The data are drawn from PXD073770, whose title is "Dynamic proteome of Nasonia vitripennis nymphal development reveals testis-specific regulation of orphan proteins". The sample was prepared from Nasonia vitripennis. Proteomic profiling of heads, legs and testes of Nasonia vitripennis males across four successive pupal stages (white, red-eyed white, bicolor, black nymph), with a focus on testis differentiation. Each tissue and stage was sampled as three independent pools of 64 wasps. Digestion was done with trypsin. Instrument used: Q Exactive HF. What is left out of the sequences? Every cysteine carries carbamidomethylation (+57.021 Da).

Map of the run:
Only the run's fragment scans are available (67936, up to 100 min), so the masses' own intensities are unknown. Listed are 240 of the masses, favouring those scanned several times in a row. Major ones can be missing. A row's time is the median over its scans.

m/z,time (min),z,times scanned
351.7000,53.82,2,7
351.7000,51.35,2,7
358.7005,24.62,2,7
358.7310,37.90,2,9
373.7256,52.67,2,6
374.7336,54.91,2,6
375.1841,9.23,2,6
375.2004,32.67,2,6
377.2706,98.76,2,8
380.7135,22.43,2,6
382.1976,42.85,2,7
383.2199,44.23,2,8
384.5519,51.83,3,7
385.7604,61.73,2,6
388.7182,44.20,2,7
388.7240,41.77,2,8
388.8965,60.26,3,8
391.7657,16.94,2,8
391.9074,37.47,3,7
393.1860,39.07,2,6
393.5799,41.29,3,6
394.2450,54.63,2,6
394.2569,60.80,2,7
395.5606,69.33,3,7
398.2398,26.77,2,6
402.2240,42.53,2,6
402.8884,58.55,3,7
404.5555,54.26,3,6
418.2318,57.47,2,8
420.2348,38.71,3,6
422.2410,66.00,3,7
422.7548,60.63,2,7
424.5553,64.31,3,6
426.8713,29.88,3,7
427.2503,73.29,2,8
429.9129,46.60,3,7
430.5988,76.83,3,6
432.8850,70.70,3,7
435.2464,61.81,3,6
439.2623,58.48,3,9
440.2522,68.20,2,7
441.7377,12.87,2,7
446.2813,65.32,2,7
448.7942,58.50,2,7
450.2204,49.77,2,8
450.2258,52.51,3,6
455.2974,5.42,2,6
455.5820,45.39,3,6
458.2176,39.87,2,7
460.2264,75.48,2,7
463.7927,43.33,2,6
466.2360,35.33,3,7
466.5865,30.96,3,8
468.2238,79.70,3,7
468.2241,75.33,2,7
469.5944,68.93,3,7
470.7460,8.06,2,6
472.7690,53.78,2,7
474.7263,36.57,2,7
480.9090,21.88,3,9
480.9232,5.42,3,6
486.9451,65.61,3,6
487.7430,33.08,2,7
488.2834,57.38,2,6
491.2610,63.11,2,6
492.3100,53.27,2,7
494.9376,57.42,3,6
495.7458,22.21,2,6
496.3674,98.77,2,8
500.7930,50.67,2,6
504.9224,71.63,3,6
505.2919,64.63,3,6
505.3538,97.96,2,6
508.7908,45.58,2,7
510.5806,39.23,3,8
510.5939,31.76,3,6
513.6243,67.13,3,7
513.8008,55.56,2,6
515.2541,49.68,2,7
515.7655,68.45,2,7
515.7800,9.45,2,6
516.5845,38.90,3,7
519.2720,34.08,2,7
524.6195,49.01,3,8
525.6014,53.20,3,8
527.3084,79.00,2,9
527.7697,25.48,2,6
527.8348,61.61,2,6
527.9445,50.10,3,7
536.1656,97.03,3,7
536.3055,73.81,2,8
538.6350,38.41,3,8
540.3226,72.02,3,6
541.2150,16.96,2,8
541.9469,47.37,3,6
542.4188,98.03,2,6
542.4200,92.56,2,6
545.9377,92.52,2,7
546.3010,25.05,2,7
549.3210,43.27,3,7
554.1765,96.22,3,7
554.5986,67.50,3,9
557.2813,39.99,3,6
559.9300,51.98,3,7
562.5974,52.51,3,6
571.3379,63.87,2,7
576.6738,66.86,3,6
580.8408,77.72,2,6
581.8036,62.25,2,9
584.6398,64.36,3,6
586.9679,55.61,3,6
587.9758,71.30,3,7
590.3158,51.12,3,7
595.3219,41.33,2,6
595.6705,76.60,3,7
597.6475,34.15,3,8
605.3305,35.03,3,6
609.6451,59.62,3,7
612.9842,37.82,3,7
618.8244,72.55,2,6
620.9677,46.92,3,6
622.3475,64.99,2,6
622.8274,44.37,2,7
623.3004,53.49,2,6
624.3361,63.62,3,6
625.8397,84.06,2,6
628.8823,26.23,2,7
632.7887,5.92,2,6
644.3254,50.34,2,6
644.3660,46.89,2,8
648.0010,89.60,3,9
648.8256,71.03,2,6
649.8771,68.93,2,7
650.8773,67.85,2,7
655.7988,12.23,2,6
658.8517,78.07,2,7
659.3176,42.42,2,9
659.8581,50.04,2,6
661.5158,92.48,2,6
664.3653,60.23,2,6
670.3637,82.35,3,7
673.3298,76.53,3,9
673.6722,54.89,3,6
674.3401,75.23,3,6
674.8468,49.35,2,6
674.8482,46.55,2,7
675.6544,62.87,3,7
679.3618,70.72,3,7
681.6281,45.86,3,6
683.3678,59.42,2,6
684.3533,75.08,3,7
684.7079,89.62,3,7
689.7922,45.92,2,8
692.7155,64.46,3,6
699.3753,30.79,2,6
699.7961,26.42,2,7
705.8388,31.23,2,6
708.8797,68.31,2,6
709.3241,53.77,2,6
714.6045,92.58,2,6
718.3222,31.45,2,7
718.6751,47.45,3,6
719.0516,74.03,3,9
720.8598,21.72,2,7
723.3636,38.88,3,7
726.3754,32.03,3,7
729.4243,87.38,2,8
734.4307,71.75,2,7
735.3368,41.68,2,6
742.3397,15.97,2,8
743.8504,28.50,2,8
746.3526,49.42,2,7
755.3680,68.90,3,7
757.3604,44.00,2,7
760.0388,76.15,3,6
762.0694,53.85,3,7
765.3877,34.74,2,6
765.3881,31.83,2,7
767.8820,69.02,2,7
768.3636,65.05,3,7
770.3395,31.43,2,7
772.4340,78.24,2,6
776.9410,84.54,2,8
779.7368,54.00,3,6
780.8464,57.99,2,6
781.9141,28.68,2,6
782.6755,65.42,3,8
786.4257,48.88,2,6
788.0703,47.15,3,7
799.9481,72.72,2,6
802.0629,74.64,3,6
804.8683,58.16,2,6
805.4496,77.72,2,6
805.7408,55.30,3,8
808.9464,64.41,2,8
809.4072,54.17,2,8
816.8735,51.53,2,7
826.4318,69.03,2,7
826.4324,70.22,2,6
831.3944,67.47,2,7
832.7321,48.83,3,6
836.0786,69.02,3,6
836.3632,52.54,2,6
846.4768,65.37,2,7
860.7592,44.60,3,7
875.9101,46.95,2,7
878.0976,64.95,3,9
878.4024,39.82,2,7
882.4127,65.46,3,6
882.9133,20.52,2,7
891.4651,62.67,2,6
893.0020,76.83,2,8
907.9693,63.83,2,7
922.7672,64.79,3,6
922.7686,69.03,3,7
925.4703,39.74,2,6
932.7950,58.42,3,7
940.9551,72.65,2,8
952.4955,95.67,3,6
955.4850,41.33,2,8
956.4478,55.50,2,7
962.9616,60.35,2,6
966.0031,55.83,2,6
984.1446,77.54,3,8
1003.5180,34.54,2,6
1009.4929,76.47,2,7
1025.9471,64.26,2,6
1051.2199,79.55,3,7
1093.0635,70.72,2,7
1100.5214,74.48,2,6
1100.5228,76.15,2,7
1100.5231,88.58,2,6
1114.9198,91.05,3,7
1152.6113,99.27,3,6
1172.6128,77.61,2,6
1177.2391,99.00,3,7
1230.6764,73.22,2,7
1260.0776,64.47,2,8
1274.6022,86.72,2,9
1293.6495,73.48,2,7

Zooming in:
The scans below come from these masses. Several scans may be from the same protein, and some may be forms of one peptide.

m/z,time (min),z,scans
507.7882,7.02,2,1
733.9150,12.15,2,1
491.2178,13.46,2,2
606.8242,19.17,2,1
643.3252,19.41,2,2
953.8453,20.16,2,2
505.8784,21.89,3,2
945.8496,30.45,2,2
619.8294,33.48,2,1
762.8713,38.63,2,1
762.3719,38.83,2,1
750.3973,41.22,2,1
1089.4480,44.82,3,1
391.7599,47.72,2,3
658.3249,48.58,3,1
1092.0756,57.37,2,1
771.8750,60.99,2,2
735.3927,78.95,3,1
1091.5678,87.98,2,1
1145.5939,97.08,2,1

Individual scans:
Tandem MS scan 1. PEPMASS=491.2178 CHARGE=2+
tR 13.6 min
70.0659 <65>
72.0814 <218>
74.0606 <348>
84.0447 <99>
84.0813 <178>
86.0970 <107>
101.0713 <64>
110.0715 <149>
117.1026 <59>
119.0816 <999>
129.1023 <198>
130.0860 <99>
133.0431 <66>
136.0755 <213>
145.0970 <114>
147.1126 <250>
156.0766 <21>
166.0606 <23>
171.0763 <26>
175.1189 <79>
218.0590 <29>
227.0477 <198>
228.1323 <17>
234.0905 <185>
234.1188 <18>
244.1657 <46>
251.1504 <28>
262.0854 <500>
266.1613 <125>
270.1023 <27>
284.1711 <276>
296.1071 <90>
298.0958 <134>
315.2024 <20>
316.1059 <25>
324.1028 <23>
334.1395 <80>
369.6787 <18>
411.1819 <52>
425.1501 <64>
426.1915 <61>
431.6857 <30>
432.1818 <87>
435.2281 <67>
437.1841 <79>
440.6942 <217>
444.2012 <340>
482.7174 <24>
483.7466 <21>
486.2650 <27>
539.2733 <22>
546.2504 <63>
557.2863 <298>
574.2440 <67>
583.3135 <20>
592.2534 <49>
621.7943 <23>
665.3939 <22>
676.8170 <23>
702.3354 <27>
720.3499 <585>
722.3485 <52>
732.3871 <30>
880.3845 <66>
Proposed sequence: TCYICHK, 0.99
Fragment annotation: 720.3499 [y5]; 262.0854 [b2]; 74.0606 [a1]; 444.2012 [y3]; 557.2863 [y4]; 284.1711 [y2]; 147.1126 [y1]; 440.6942 [y6^2]; 136.0755 [imm Y]; 129.1023 [y1-H2O]; 234.0905 [a2]; 84.0813 [imm K-NH3]; 110.0715 [imm H]; 298.0958 [internal-CH]; 266.1613 [y2-H2O]; 86.0970 [imm L/I]; 130.0860 [y1-NH3]; 296.1071 [internal-CY-CO]; 432.1818 [y6-NH3^2]; 437.1841 [internal-CYI]; 574.2440 [internal-YICH]; 880.3845 [y6]; 133.0431 [imm C(cam)]; 425.1501 [b3]; 426.1915 [y3-H2O]; 411.1819 [internal-ICH]; 270.1023 [internal-CH-CO]; 324.1028 [internal-CY]; 539.2733 [y4-H2O]

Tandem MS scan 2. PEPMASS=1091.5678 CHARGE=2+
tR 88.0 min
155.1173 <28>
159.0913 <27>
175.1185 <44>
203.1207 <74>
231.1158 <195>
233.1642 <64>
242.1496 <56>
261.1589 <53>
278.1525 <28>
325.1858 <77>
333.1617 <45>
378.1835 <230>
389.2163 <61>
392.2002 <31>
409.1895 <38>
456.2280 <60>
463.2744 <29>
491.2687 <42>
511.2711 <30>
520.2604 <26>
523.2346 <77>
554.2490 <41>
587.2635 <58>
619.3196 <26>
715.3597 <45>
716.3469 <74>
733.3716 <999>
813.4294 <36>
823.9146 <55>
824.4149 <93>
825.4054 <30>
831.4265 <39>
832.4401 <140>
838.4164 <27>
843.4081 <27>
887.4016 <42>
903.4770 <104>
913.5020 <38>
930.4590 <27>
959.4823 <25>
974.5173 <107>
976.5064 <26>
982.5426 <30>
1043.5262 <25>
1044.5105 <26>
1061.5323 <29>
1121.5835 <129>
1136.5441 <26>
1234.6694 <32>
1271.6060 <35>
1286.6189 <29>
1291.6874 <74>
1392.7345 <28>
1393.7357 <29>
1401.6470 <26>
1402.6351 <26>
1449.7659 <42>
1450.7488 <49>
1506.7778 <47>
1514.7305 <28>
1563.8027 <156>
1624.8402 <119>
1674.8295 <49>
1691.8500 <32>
Proposed sequence: VMFLQGGGTGLFAAVPLNMMK, 0.99
Fragment annotation: 733.3716 [b7]; 378.1835 [b3]; 231.1158 [b2]; 1563.8027 [y16]; 832.4401 [y7]; 1121.5835 [y10]; 974.5173 [y9]; 903.4770 [y8]; 325.1858 [internal-PLN]; 523.2346 [y4]; 1291.6874 [y12]; 716.3469 [b7-NH3]; 203.1207 [a2]; 233.1642 [internal-FL-CO]; 389.2163 [internal-FLQ]; 456.2280 [internal-PLNM]; 587.2635 [internal-PLNMM]; 242.1496 [internal-LQ]; 261.1589 [internal-FL]; 1674.8295 [y17-NH3]; 1506.7778 [y15]; 715.3597 [b7-H2O]; 1449.7659 [b15]; 491.2687 [b4]; 409.1895 [y3]; 1234.6694 [y11]; 1691.8500 [y17]; 392.2002 [internal-MFL]; 1061.5323 [b11]; 1393.7357 [y13 M+1]; 463.2744 [a4]; 1392.7345 [y13]; 278.1525 [y2]; 930.4590 [b10-H2O]; 520.2604 [internal-MFLQ]; 1044.5105 [b11-NH3]; 976.5064 [y19^2]; 619.3196 [b5]; 1043.5262 [b11-H2O]

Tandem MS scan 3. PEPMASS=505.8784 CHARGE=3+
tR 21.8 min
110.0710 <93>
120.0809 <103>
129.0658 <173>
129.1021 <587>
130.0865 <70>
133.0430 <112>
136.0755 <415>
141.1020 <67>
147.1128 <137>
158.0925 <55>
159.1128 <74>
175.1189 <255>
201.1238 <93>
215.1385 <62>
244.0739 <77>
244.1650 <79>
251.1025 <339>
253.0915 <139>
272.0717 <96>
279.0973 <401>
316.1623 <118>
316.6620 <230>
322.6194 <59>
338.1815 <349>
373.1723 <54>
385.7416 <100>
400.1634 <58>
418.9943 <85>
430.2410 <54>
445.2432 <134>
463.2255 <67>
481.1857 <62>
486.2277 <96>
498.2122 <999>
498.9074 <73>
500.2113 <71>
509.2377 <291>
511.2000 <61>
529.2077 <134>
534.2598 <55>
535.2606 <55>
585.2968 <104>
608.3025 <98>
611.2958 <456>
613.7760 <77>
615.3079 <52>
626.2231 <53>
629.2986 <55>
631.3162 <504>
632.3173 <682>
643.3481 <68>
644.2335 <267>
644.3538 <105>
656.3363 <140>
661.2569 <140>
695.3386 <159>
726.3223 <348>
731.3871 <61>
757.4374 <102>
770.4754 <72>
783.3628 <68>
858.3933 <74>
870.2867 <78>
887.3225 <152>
Proposed sequence: ECKEDQDLCYR, 0.99
Fragment annotation: 498.2122 [y3]; 611.2958 [y4]; 136.0755 [imm Y]; 338.1815 [y2]; 726.3223 [y5]; 644.2335 [b5-H2O]; 175.1189 [y1]; 887.3225 [b7-H2O]; 529.2077 [b4-H2O]; 133.0430 [imm C(cam)]; 272.0717 [b2-H2O]; 613.7760 [y9^2]; 481.1857 [y3-NH3]; 322.6194 [b5-H2O^2]; 400.1634 [b3-H2O]; 158.0925 [y1-NH3]; 373.1723 [internal-KED]

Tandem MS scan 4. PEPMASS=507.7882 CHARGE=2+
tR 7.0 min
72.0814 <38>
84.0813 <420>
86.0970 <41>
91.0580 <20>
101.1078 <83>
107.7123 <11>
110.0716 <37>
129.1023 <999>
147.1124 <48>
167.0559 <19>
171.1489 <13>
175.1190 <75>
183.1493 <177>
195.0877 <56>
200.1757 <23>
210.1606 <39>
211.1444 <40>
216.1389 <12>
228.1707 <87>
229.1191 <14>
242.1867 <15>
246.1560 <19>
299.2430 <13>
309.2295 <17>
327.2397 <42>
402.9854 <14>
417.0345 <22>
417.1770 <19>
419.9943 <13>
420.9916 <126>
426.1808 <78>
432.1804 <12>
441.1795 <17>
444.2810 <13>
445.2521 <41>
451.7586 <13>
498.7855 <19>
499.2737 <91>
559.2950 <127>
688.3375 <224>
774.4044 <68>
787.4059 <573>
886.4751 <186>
Proposed sequence: KVVENAQAR, 0.99
Fragment annotation: 787.4059 [y7]; 84.0813 [imm K-NH3]; 688.3375 [y6]; 886.4751 [y8]; 559.2950 [y5]; 499.2737 [precursor-NH3^2]; 228.1707 [b2]; 101.1078 [a1]; 175.1190 [y1]; 327.2397 [b3]; 445.2521 [y4]; 211.1444 [b2-NH3]; 210.1606 [b2-H2O]; 72.0814 [imm V]; 200.1757 [a2]; 246.1560 [y2]; 498.7855 [precursor-H2O^2]; 309.2295 [b3-H2O]; 229.1191 [internal-VE]; 299.2430 [a3]

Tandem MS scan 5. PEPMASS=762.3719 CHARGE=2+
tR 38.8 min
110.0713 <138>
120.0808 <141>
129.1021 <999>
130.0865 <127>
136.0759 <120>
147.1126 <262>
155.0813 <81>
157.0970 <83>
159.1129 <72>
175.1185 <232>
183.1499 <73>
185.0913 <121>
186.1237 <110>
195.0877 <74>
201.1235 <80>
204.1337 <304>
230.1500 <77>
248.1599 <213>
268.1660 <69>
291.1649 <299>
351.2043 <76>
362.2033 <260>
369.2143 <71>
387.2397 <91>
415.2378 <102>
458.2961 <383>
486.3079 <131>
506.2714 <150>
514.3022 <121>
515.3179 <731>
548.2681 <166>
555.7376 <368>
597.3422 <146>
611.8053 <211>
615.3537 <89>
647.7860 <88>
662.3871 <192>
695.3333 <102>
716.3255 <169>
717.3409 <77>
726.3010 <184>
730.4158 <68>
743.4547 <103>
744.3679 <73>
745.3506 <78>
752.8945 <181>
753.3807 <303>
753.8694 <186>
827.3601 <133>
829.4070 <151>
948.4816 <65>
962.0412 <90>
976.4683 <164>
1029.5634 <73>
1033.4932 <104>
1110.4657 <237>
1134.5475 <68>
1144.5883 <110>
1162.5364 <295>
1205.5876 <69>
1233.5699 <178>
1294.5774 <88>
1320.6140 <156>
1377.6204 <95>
Proposed sequence: SVDREELFGEASGK, 0.99
Fragment annotation: 129.1021 [y1-H2O]; 204.1337 [y2]; 291.1649 [y3]; 1162.5364 [b10]; 147.1126 [y1]; 362.2033 [y4]; 611.8053 [y11^2]; 1233.5699 [b11]; 716.3255 [b6]; 548.2681 [y6]; 976.4683 [b8]; 1320.6140 [b12]; 829.4070 [b7]; 120.0808 [imm F]; 130.0865 [y1-NH3]; 186.1237 [y2-H2O]; 1033.4932 [b9]; 695.3333 [y7]; 1377.6204 [b13]; 159.1129 [a2]; 1205.5876 [y11-NH3]; 1134.5475 [a10]; 948.4816 [a8]

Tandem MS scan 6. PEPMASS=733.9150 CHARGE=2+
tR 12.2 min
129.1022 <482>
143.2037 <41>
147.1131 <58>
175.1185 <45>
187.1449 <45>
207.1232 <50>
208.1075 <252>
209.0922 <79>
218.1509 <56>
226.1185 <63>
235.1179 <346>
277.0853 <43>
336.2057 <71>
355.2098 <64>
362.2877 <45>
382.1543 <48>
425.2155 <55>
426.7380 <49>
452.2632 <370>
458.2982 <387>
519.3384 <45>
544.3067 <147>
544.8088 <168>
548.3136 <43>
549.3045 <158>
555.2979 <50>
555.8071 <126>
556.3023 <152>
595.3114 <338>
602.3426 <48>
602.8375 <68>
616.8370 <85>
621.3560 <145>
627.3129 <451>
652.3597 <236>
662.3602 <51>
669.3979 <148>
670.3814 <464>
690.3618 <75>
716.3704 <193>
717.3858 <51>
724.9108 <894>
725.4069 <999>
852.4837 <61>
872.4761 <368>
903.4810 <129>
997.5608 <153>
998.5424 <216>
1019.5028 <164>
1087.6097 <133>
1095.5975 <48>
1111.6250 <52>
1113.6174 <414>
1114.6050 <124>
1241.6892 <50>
Proposed sequence: QPKPINVTHPHAK, 0.99
Fragment annotation: 725.4069 [precursor-NH3^2]; 724.9108 [precursor-H2O^2]; 129.1022 [y1-H2O]; 1113.6174 [y10]; 452.2632 [y4]; 235.1179 [internal-HP]; 208.1075 [b2-H2O]; 998.5424 [b9-NH3]; 997.5608 [b9-H2O]; 621.3560 [y11^2]; 903.4810 [y8]; 616.8370 [b11-NH3^2]; 209.0922 [b2-NH3]; 690.3618 [y6]; 336.2057 [b3-H2O]; 355.2098 [y3]; 226.1185 [b2]; 147.1131 [y1]; 218.1509 [y2]; 662.3602 [internal-PINVTH]; 207.1232 [internal-HP-CO]; 1095.5975 [b10-NH3]; 548.3136 [y10-H2O^2]

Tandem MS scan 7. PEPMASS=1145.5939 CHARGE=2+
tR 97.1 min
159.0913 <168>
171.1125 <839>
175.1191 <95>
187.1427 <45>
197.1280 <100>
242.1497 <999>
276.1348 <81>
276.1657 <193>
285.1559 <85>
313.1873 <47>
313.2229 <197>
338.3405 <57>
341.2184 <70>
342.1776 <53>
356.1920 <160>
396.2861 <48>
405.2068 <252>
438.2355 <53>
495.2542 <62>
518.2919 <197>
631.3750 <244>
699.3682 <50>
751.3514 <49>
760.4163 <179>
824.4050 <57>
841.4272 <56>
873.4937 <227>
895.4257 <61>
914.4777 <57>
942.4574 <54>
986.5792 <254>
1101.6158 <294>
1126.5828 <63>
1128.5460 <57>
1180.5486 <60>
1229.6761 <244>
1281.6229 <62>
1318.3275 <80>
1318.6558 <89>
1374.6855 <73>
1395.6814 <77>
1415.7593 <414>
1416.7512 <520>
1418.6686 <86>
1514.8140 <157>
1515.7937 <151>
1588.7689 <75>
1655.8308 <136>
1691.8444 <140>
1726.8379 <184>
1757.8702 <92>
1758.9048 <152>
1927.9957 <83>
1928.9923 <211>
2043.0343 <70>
Proposed sequence: no confident match

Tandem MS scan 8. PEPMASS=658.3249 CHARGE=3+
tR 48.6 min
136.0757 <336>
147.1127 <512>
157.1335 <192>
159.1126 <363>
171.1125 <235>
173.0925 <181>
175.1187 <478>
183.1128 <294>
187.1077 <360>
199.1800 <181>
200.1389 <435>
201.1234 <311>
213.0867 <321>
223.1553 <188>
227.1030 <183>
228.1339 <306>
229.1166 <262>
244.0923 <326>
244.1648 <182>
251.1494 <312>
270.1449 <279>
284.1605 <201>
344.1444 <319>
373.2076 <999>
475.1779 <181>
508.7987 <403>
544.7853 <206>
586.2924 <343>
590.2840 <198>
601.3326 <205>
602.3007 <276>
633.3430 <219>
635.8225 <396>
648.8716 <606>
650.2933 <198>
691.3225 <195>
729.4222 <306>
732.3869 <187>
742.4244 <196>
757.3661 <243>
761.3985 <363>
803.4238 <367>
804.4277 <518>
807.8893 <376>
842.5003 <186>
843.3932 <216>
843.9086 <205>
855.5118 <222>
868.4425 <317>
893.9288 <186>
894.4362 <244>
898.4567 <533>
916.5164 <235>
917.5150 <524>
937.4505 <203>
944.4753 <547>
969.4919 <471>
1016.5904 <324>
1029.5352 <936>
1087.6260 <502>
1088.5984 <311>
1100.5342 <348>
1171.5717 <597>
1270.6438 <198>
Proposed sequence: VSTATNEVAMAHQMVVER, 0.99
Fragment annotation: 1171.5717 [y10]; 898.4567 [y7]; 175.1187 [y1]; 969.4919 [y8]; 635.8225 [y11^2]; 807.8893 [y14^2]; 761.3985 [y6]; 159.1126 [a2]; 187.1077 [b2]; 1100.5342 [y9]; 586.2924 [y10^2]; 270.1449 [b3-H2O]; 894.4362 [y16^2 M+1]; 757.3661 [y13^2]; 633.3430 [y5]; 937.4505 [y17^2]; 1270.6438 [y11]; 893.9288 [y16^2]

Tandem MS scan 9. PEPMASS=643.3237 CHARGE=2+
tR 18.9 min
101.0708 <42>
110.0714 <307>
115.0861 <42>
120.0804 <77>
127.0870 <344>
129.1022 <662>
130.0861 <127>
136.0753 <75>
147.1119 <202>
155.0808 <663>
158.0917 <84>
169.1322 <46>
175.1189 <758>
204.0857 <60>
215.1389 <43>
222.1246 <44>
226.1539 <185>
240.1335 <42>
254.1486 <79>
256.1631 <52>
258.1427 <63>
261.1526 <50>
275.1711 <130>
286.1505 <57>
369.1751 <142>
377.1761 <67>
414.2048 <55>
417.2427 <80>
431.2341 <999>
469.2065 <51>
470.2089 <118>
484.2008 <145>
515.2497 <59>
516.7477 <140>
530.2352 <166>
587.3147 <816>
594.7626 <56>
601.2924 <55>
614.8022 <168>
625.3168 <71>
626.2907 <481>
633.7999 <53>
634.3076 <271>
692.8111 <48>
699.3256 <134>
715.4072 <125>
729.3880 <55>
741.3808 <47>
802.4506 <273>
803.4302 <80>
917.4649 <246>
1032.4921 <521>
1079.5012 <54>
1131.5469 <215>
Proposed sequence: no confident match

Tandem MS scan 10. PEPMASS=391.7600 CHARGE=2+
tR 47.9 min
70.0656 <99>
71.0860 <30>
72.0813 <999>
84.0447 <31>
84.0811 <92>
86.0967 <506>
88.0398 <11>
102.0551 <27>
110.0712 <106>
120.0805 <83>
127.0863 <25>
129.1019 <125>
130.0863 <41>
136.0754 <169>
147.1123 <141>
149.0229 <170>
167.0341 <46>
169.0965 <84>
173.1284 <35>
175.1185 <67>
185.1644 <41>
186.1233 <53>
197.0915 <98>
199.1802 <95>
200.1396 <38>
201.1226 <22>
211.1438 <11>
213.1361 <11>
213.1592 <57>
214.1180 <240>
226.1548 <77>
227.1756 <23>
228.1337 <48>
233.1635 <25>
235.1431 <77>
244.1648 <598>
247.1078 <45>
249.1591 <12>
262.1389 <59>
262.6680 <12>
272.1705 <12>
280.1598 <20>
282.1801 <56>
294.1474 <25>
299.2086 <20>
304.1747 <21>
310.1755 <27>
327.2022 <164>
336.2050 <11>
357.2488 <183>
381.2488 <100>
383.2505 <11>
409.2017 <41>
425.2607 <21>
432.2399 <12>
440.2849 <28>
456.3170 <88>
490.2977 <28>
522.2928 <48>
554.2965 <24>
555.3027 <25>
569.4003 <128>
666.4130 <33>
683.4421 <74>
Proposed sequence: VNLVLPK, 0.99
Fragment annotation: 72.0813 [imm V]; 244.1648 [y2]; 86.0967 [imm L/I]; 214.1180 [b2]; 357.2488 [y3]; 327.2022 [b3]; 147.1123 [y1]; 569.4003 [y5]; 129.1019 [y1-H2O]; 70.0656 [imm P]; 197.0915 [b2-NH3]; 84.0811 [imm K-NH3]; 456.3170 [y4]; 226.1548 [y2-H2O]; 683.4421 [y6]; 213.1592 [internal-LV]; 186.1233 [a2]; 228.1337 [internal-NL]; 130.0863 [y1-NH3]; 185.1644 [internal-LV-CO]; 200.1396 [internal-NL-CO]; 666.4130 [y6-NH3]; 440.2849 [internal-NLVL]; 310.1755 [b3-NH3]; 299.2086 [a3]; 211.1438 [internal-LP]; 383.2505 [precursor-NH3^2]

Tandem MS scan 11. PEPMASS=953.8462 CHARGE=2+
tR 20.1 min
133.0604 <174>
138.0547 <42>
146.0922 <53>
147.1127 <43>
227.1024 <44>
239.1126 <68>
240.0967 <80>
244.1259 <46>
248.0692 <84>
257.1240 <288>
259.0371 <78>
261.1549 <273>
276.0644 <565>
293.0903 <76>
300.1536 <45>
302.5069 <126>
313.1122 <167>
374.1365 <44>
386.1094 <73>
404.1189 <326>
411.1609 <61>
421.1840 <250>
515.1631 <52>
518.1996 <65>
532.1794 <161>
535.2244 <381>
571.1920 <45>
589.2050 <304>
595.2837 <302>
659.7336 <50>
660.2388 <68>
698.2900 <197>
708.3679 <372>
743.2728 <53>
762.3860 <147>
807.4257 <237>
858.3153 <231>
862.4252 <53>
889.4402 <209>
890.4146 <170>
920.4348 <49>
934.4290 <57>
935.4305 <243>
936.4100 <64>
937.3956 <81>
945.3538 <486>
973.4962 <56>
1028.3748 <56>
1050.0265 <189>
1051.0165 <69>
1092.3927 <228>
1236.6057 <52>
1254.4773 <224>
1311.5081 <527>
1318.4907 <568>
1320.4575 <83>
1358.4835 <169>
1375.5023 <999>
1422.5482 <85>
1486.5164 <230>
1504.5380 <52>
Proposed sequence: DCQQGPEM[+15.9949]SCYNCNK, 0.99
Fragment annotation: 1375.5023 [y11]; 1318.4907 [y10]; 276.0644 [b2]; 1311.5081 [y11-CH4SO]; 945.3538 [y7]; 535.2244 [y4]; 404.1189 [b3]; 589.2050 [b5]; 257.1240 [internal-QQ]; 261.1549 [y2]; 421.1840 [y3]; 858.3153 [y6]; 1486.5164 [b12]; 1092.3927 [y8]; 1254.4773 [y10-CH4SO]; 698.2900 [y5]; 1358.4835 [y11-NH3]; 532.1794 [b4]; 248.0692 [a2]; 386.1094 [b3-H2O]; 660.2388 [y10^2 M+1]; 518.1996 [y4-NH3]; 743.2728 [y12-H2O^2]; 515.1631 [b4-NH3]; 659.7336 [y10^2]; 244.1259 [y2-NH3]; 571.1920 [b5-H2O]; 374.1365 [internal-PEM[+15.9949]]; 227.1024 [internal-PE]; 147.1127 [y1]

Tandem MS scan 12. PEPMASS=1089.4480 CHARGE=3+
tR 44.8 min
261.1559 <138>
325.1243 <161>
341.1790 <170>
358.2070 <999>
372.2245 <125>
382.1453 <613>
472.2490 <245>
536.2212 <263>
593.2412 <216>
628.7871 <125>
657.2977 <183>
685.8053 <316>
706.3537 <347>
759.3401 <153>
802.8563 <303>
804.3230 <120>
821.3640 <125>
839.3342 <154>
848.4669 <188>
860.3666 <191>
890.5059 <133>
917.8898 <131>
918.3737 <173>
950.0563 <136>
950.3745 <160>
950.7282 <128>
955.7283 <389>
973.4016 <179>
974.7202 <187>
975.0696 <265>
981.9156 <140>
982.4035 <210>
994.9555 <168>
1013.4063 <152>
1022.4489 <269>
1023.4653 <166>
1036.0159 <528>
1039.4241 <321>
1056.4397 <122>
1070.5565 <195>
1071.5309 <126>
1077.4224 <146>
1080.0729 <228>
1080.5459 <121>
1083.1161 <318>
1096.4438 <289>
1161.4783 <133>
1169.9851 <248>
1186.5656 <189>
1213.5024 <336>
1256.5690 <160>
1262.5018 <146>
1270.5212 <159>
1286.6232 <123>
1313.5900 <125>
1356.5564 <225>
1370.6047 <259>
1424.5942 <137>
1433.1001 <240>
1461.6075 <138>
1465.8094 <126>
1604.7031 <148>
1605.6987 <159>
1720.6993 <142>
Proposed sequence: unidentified

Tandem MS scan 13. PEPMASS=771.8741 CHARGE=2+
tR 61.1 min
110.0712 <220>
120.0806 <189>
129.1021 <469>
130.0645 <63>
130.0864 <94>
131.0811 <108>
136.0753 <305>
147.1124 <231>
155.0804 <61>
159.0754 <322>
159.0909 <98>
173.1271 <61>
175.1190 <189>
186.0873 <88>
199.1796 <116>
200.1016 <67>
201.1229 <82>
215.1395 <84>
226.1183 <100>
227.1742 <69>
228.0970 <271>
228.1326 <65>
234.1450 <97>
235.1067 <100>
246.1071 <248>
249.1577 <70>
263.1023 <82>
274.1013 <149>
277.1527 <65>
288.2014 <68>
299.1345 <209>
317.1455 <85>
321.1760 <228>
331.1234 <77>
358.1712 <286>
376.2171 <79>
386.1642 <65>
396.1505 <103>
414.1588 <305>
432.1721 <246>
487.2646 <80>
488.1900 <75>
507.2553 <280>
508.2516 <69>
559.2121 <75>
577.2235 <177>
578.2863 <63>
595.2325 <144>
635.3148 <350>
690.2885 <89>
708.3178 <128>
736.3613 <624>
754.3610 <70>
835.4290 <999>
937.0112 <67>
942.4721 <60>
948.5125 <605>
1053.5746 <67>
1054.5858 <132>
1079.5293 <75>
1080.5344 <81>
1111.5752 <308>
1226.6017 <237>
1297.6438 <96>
Proposed sequence: TGSADYIVTGAWSSK, 0.99
Fragment annotation: 835.4290 [y8]; 736.3613 [y7]; 948.5125 [y9]; 129.1021 [y1-H2O]; 635.3148 [y6]; 159.0754 [b2]; 1111.5752 [y10]; 414.1588 [b5-H2O]; 136.0753 [imm Y]; 507.2553 [y4]; 228.0970 [b3-H2O]; 246.1071 [b3]; 432.1721 [b5]; 1226.6017 [y11]; 147.1124 [y1]; 321.1760 [y3]; 299.1345 [b4-H2O]; 577.2235 [b6-H2O]; 274.1013 [internal-SAD]; 595.2325 [b6]; 708.3178 [b7]; 131.0811 [a2]; 159.0909 [imm W]; 234.1450 [y2]; 1297.6438 [y12]; 130.0864 [y1-NH3]; 317.1455 [b4]; 201.1229 [internal-VT]; 331.1234 [internal-GSAD]; 249.1577 [internal-YI-CO]; 277.1527 [internal-YI]; 578.2863 [y5]; 173.1271 [internal-VT-CO]

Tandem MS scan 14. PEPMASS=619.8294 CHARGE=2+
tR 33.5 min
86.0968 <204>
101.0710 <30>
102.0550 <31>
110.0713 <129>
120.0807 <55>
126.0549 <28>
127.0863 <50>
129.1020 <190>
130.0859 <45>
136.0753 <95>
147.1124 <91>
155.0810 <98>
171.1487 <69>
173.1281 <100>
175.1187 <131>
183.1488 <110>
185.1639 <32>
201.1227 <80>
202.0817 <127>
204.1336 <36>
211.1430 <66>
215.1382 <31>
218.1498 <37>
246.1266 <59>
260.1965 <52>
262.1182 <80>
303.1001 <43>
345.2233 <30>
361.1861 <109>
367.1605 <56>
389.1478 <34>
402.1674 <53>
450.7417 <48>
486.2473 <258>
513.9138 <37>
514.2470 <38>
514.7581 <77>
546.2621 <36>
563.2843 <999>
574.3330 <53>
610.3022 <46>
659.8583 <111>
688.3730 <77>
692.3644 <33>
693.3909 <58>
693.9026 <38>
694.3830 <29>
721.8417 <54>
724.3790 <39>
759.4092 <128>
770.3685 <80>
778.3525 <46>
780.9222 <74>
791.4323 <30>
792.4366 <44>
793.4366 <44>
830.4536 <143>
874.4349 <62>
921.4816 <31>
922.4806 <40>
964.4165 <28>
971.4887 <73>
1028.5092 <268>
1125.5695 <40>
Proposed sequence: IPGPDANTQGIR, 0.99
Fragment annotation: 563.2843 [y11^2]; 1028.5092 [y10]; 486.2473 [y9^2]; 86.0968 [imm L/I]; 175.1187 [y1]; 759.4092 [y7]; 183.1488 [a2]; 155.0810 [internal-PG]; 688.3730 [y6]; 514.7581 [y10^2]; 971.4887 [y9]; 211.1430 [b2]; 874.4349 [y8]; 367.1605 [internal-PGPD]; 574.3330 [y5]; 127.0863 [internal-PG-CO]; 1125.5695 [y11]; 345.2233 [y3]; 101.0710 [imm Q]

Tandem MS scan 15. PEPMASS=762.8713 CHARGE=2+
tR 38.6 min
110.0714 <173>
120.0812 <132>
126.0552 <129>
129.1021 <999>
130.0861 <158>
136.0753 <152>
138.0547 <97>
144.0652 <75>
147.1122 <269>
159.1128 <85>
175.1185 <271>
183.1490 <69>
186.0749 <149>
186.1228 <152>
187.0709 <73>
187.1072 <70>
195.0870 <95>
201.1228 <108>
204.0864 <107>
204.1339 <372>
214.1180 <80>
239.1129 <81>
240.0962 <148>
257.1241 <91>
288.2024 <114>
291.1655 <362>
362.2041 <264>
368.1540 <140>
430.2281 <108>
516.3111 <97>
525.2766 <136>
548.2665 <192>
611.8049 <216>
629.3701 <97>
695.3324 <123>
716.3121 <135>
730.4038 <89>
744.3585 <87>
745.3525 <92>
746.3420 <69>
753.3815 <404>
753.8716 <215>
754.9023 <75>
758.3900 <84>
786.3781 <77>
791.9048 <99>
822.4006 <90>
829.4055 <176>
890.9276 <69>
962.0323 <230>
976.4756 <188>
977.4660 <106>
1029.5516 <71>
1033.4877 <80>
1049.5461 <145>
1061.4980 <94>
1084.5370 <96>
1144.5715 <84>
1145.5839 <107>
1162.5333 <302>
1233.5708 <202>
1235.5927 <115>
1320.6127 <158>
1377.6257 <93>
Proposed sequence: SVDREELFGEASGK as its M+1 isotope, 0.99
Fragment annotation: 129.1021 [y1-H2O]; 204.1339 [y2]; 291.1655 [y3]; 1162.5333 [b10]; 147.1122 [y1]; 362.2041 [y4]; 611.8049 [y11^2]; 1233.5708 [b11]; 548.2665 [y6]; 976.4756 [b8]; 829.4055 [b7]; 130.0861 [y1-NH3]; 1320.6127 [b12]; 186.1228 [y2-H2O]; 716.3121 [b6]; 120.0812 [imm F]; 695.3324 [y7]; 1377.6257 [b13]; 159.1128 [a2]; 1033.4877 [b9]; 187.1072 [b2]

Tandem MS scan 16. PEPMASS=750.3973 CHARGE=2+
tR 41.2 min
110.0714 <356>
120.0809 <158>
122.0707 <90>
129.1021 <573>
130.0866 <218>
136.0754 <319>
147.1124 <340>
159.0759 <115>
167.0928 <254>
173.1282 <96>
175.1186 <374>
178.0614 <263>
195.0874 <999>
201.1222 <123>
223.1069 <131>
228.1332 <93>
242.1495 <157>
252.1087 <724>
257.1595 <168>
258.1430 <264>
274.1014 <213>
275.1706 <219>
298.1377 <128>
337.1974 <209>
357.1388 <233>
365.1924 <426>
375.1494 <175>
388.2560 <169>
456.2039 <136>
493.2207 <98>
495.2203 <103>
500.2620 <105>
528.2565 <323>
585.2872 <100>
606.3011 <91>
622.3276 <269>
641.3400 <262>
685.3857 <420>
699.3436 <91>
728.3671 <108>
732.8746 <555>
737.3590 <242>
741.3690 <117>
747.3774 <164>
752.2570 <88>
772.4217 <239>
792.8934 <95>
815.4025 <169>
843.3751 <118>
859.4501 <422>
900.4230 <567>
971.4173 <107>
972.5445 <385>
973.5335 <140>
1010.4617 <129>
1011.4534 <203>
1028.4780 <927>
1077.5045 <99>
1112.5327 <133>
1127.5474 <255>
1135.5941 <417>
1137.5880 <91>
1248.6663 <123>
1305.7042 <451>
Proposed sequence: GHGLYLSSPAEIQK, 0.99
Fragment annotation: 195.0874 [b2]; 252.1087 [b3]; 129.1021 [y1-H2O]; 1305.7042 [y12]; 365.1924 [b4]; 859.4501 [y8]; 685.3857 [y6]; 1135.5941 [y10]; 110.0714 [imm H]; 147.1124 [y1]; 528.2565 [b5]; 136.0754 [imm Y]; 258.1430 [y2-NH3]; 641.3400 [b6]; 167.0928 [a2]; 772.4217 [y7]; 275.1706 [y2]; 130.0866 [y1-NH3]; 337.1974 [a4]; 815.4025 [b8]; 388.2560 [y3]; 257.1595 [y2-H2O]; 242.1495 [internal-IQ]; 1112.5327 [b11]; 298.1377 [internal-PAE]; 201.1222 [internal-LS]; 728.3671 [b7]; 500.2620 [a5]; 173.1282 [internal-LS-CO]
Another precursor seems to contribute: TGDTVQYDNGIYR, 2+, precursor 751.35. Ions: 159.0759 [b2]; 175.1186 [y1]; 274.1014 [b3]; 375.1494 [b4]; 622.3276 [y5]; 737.3590 [y6]; 900.4230 [y7]; 1028.4780 [y8]; 1127.5474 [y9]

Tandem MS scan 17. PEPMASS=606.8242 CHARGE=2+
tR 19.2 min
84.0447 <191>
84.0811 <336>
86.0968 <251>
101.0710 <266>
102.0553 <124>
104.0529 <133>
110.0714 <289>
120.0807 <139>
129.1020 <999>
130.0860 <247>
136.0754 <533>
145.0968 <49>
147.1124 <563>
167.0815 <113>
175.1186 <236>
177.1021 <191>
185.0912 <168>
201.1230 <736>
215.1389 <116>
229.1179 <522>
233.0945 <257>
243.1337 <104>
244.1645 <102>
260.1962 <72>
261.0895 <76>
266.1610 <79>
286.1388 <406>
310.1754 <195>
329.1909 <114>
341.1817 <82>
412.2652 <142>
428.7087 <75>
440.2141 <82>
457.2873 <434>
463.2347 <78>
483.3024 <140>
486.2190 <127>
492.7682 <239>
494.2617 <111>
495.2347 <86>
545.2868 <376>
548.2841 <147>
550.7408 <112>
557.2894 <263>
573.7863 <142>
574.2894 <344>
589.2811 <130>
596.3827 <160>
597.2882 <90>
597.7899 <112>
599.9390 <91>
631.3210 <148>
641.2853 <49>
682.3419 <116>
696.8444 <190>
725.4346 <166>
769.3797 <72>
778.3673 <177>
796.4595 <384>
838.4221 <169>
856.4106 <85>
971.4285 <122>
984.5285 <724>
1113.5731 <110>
Proposed sequence: VEGMAELAHKK, 0.99
Fragment annotation: 129.1020 [y1-H2O]; 201.1230 [a2]; 984.5285 [y9]; 147.1124 [y1]; 229.1179 [b2]; 286.1388 [b3]; 796.4595 [y7]; 84.0811 [imm K-NH3]; 110.0714 [imm H]; 557.2894 [y10^2]; 86.0968 [imm L/I]; 130.0860 [y1-NH3]; 492.7682 [y9^2]; 84.0447 [imm E-H2O]; 725.4346 [y6]; 596.3827 [y5]; 548.2841 [y10-H2O^2]; 412.2652 [y3]; 483.3024 [y4]; 104.0529 [imm M]; 102.0553 [imm E]; 215.1389 [internal-EL-CO]; 1113.5731 [y10]; 243.1337 [internal-EL]; 266.1610 [internal-HK]

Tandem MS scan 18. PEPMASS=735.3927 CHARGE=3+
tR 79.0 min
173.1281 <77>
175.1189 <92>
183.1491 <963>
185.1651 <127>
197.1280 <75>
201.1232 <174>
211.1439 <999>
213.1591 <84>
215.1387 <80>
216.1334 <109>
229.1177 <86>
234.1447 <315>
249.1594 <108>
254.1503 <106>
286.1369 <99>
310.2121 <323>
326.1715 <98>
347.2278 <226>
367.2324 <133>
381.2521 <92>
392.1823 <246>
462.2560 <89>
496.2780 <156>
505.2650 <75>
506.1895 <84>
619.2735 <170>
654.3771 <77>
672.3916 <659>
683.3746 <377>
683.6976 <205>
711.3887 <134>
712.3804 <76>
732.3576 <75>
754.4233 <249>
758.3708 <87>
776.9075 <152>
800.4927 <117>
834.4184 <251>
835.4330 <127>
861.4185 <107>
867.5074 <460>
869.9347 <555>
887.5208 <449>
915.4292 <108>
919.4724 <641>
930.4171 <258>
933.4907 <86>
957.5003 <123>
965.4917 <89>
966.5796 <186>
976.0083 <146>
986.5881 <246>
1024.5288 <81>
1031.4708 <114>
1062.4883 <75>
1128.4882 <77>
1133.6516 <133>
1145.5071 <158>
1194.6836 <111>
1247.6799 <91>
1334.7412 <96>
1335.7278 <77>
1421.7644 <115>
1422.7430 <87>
Proposed sequence: GVPLVADMSSNFVSKPLDISK, 0.99
Fragment annotation: 211.1439 [internal-PL]; 183.1491 [internal-PL-CO]; 672.3916 [y6]; 919.4724 [y17^2]; 869.9347 [y16^2]; 887.5208 [y8]; 310.2121 [internal-VPL]; 234.1447 [y2]; 834.4184 [y15^2]; 986.5881 [y9]; 347.2278 [y3]; 201.1232 [internal-IS]; 496.2780 [internal-PLVAD]; 776.9075 [y14^2]; 976.0083 [y18^2]; 711.3887 [y13^2]; 1133.6516 [y10]; 367.2324 [b4]; 185.1651 [internal-LV-CO]; 800.4927 [y7]; 1421.7644 [y13]; 216.1334 [y2-H2O]; 861.4185 [y16-NH3^2]; 254.1503 [b3]; 326.1715 [internal-PLD]; 1334.7412 [y12]; 381.2521 [internal-PLVA]; 1247.6799 [y11]; 462.2560 [y4]; 758.3708 [b15-NH3^2]; 229.1177 [internal-LD]; 213.1591 [internal-LV]; 1024.5288 [y19^2]; 654.3771 [y6-H2O]; 173.1281 [internal-IS-CO]; 197.1280 [internal-VP]

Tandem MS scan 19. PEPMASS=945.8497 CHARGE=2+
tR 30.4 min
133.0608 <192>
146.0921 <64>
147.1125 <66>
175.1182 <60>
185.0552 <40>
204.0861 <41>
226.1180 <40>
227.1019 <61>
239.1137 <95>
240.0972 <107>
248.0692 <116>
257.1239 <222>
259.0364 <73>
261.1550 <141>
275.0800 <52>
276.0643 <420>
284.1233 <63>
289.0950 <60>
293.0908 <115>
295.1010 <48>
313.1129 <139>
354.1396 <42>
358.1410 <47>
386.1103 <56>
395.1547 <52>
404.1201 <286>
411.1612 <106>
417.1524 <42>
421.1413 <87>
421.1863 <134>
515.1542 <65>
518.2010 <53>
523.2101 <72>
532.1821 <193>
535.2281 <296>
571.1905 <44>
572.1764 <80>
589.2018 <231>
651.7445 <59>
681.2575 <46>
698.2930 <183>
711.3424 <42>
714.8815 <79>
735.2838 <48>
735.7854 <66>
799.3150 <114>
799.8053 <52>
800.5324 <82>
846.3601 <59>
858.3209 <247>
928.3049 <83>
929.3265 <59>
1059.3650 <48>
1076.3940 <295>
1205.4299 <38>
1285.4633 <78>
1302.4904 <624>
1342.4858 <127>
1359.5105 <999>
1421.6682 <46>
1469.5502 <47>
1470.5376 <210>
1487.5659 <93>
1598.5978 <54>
Against scan 11, this peptide measures about 15.99 Da lighter. The peaks in common include scan 11's b4, b5, y1, y2, y3, y4, y5 and y6. Moved by the same mass, divided by the ion's charge: scan 11's y8 to 1076.3940, y10 to 1302.4904, y10^2 to 651.7445, y11 to 1359.5105.
Proposed sequence: DCQQGPEMSCYNCNK, 0.99
Fragment annotation: 1359.5105 [y11]; 1302.4904 [y10]; 276.0643 [b2]; 535.2281 [y4]; 1076.3940 [y8]; 404.1201 [b3]; 858.3209 [y6]; 589.2018 [b5]; 257.1239 [internal-QQ]; 532.1821 [b4]; 698.2930 [y5]; 261.1550 [y2]; 421.1863 [y3]; 1342.4858 [y11-NH3]; 248.0692 [a2]; 799.3150 [y13-H2O^2]; 1487.5659 [y12]; 572.1764 [b5-NH3]; 1285.4633 [y10-NH3]; 735.7854 [y12-H2O^2 M+1]; 147.1125 [y1]; 515.1542 [b4-NH3]; 284.1233 [internal-GPE]; 227.1019 [internal-PE]; 289.0950 [internal-CQ]; 651.7445 [y10^2]; 386.1103 [b3-H2O]; 1598.5978 [y13-NH3]; 518.2010 [y4-NH3]; 799.8053 [y13-NH3^2]; 275.0800 [internal-NC]; 735.2838 [y12-H2O^2]; 1059.3650 [y8-NH3]; 358.1410 [internal-PEM]; 1469.5502 [y12-H2O]; 681.2575 [y5-NH3]; 571.1905 [b5-H2O]; 417.1524 [internal-CQQ]; 1205.4299 [y9]

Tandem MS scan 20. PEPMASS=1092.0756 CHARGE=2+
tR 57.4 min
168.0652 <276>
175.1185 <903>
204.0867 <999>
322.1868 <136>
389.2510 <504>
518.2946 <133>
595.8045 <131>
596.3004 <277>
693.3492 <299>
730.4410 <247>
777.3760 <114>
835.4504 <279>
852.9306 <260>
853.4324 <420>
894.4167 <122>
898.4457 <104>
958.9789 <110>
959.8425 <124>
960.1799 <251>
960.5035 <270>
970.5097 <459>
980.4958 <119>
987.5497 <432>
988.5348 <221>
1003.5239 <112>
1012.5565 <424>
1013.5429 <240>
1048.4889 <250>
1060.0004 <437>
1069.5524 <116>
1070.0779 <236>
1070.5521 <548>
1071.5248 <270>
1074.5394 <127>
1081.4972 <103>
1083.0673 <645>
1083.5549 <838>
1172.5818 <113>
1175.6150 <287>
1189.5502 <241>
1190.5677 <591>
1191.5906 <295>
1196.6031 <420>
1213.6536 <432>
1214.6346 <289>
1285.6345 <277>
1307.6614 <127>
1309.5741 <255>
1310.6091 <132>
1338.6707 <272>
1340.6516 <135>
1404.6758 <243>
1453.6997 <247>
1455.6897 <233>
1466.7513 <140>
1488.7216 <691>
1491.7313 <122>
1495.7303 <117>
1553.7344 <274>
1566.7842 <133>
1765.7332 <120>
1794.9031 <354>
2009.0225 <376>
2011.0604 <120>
Proposed sequence: SSVAQQVNRPEQEIVETLR, 0.90
Fragment annotation: 175.1185 [y1]; 1083.5549 [precursor-NH3^2]; 1083.0673 [precursor-H2O^2]; 389.2510 [y3]; 970.5097 [b9]; 1213.6536 [y10]; 987.5497 [y8]; 1196.6031 [b11]; 2009.0225 [b18]; 1794.9031 [b16]; 1453.6997 [b13]; 730.4410 [y6]; 1466.7513 [y12-NH3]; 518.2946 [y4]; 1566.7842 [b14]

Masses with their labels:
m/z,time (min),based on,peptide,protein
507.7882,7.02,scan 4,KVVENAQAR,phosphoserine transaminase (A0A7M7LLB6)
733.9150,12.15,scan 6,QPKPINVTHPHAK,V-SNARE coiled-coil homology domain-containing protein (A0A7M7Q553)
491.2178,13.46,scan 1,TCYICHK,CCHC-type domain-containing protein (K7IM87)
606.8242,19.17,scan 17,VEGMAELAHKK,phosphoserine transaminase (A0A7M7LLB6)
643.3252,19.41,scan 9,unlabelled,-
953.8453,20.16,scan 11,DCQQGPEM[+15.9949]SCYNCNK,CCHC-type domain-containing protein (K7IM87)
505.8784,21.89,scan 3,ECKEDQDLCYR,CCHC-type domain-containing protein (K7IM87)
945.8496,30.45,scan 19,DCQQGPEMSCYNCNK,CCHC-type domain-containing protein (K7IM87)
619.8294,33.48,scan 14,IPGPDANTQGIR,V-SNARE coiled-coil homology domain-containing protein (A0A7M7Q553)
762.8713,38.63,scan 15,SVDREELFGEASGK as its M+1 isotope,V-SNARE coiled-coil homology domain-containing protein (A0A7M7Q553)
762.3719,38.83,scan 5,SVDREELFGEASGK,V-SNARE coiled-coil homology domain-containing protein (A0A7M7Q553)
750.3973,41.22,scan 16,GHGLYLSSPAEIQK,V-SNARE coiled-coil homology domain-containing protein (A0A7M7Q553)
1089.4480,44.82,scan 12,unlabelled,-
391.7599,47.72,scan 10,VNLVLPK,phosphoserine transaminase (A0A7M7LLB6)
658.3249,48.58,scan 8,VSTATNEVAMAHQMVVER,V-SNARE coiled-coil homology domain-containing protein (A0A7M7Q553)
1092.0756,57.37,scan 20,SSVAQQVNRPEQEIVETLR,V-SNARE coiled-coil homology domain-containing protein (A0A7M7Q553)
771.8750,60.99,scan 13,TGSADYIVTGAWSSK,phosphoserine transaminase (A0A7M7LLB6)
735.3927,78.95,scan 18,GVPLVADMSSNFVSKPLDISK,phosphoserine transaminase (A0A7M7LLB6)
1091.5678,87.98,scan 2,VMFLQGGGTGLFAAVPLNMMK,phosphoserine transaminase (A0A7M7LLB6)
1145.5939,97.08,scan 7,unlabelled,-

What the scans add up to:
- Scans 1, 3, 11 and 19: 3 peptides of CCHC-type domain-containing protein (100114151, K7IM87). These scans cover residues 58-68, 78-92 and 135-141 of its 155 residues.
- Scans 2, 4, 10, 13, 17 and 18: 6 peptides of phosphoserine transaminase (100116064, A0A7M7LLB6). These scans cover residues 53-61, 74-109, 120-126, 169-189 and 263-273 of its 366 residues.
- Scans 5, 6, 8, 14, 15, 16 and 20: 6 peptides of V-SNARE coiled-coil homology domain-containing protein (A0A7M7Q553). These scans cover residues 15-33, 259-271, 1241-1254, 1297-1310, 1319-1330 and 1333-1350 of its 1390 residues.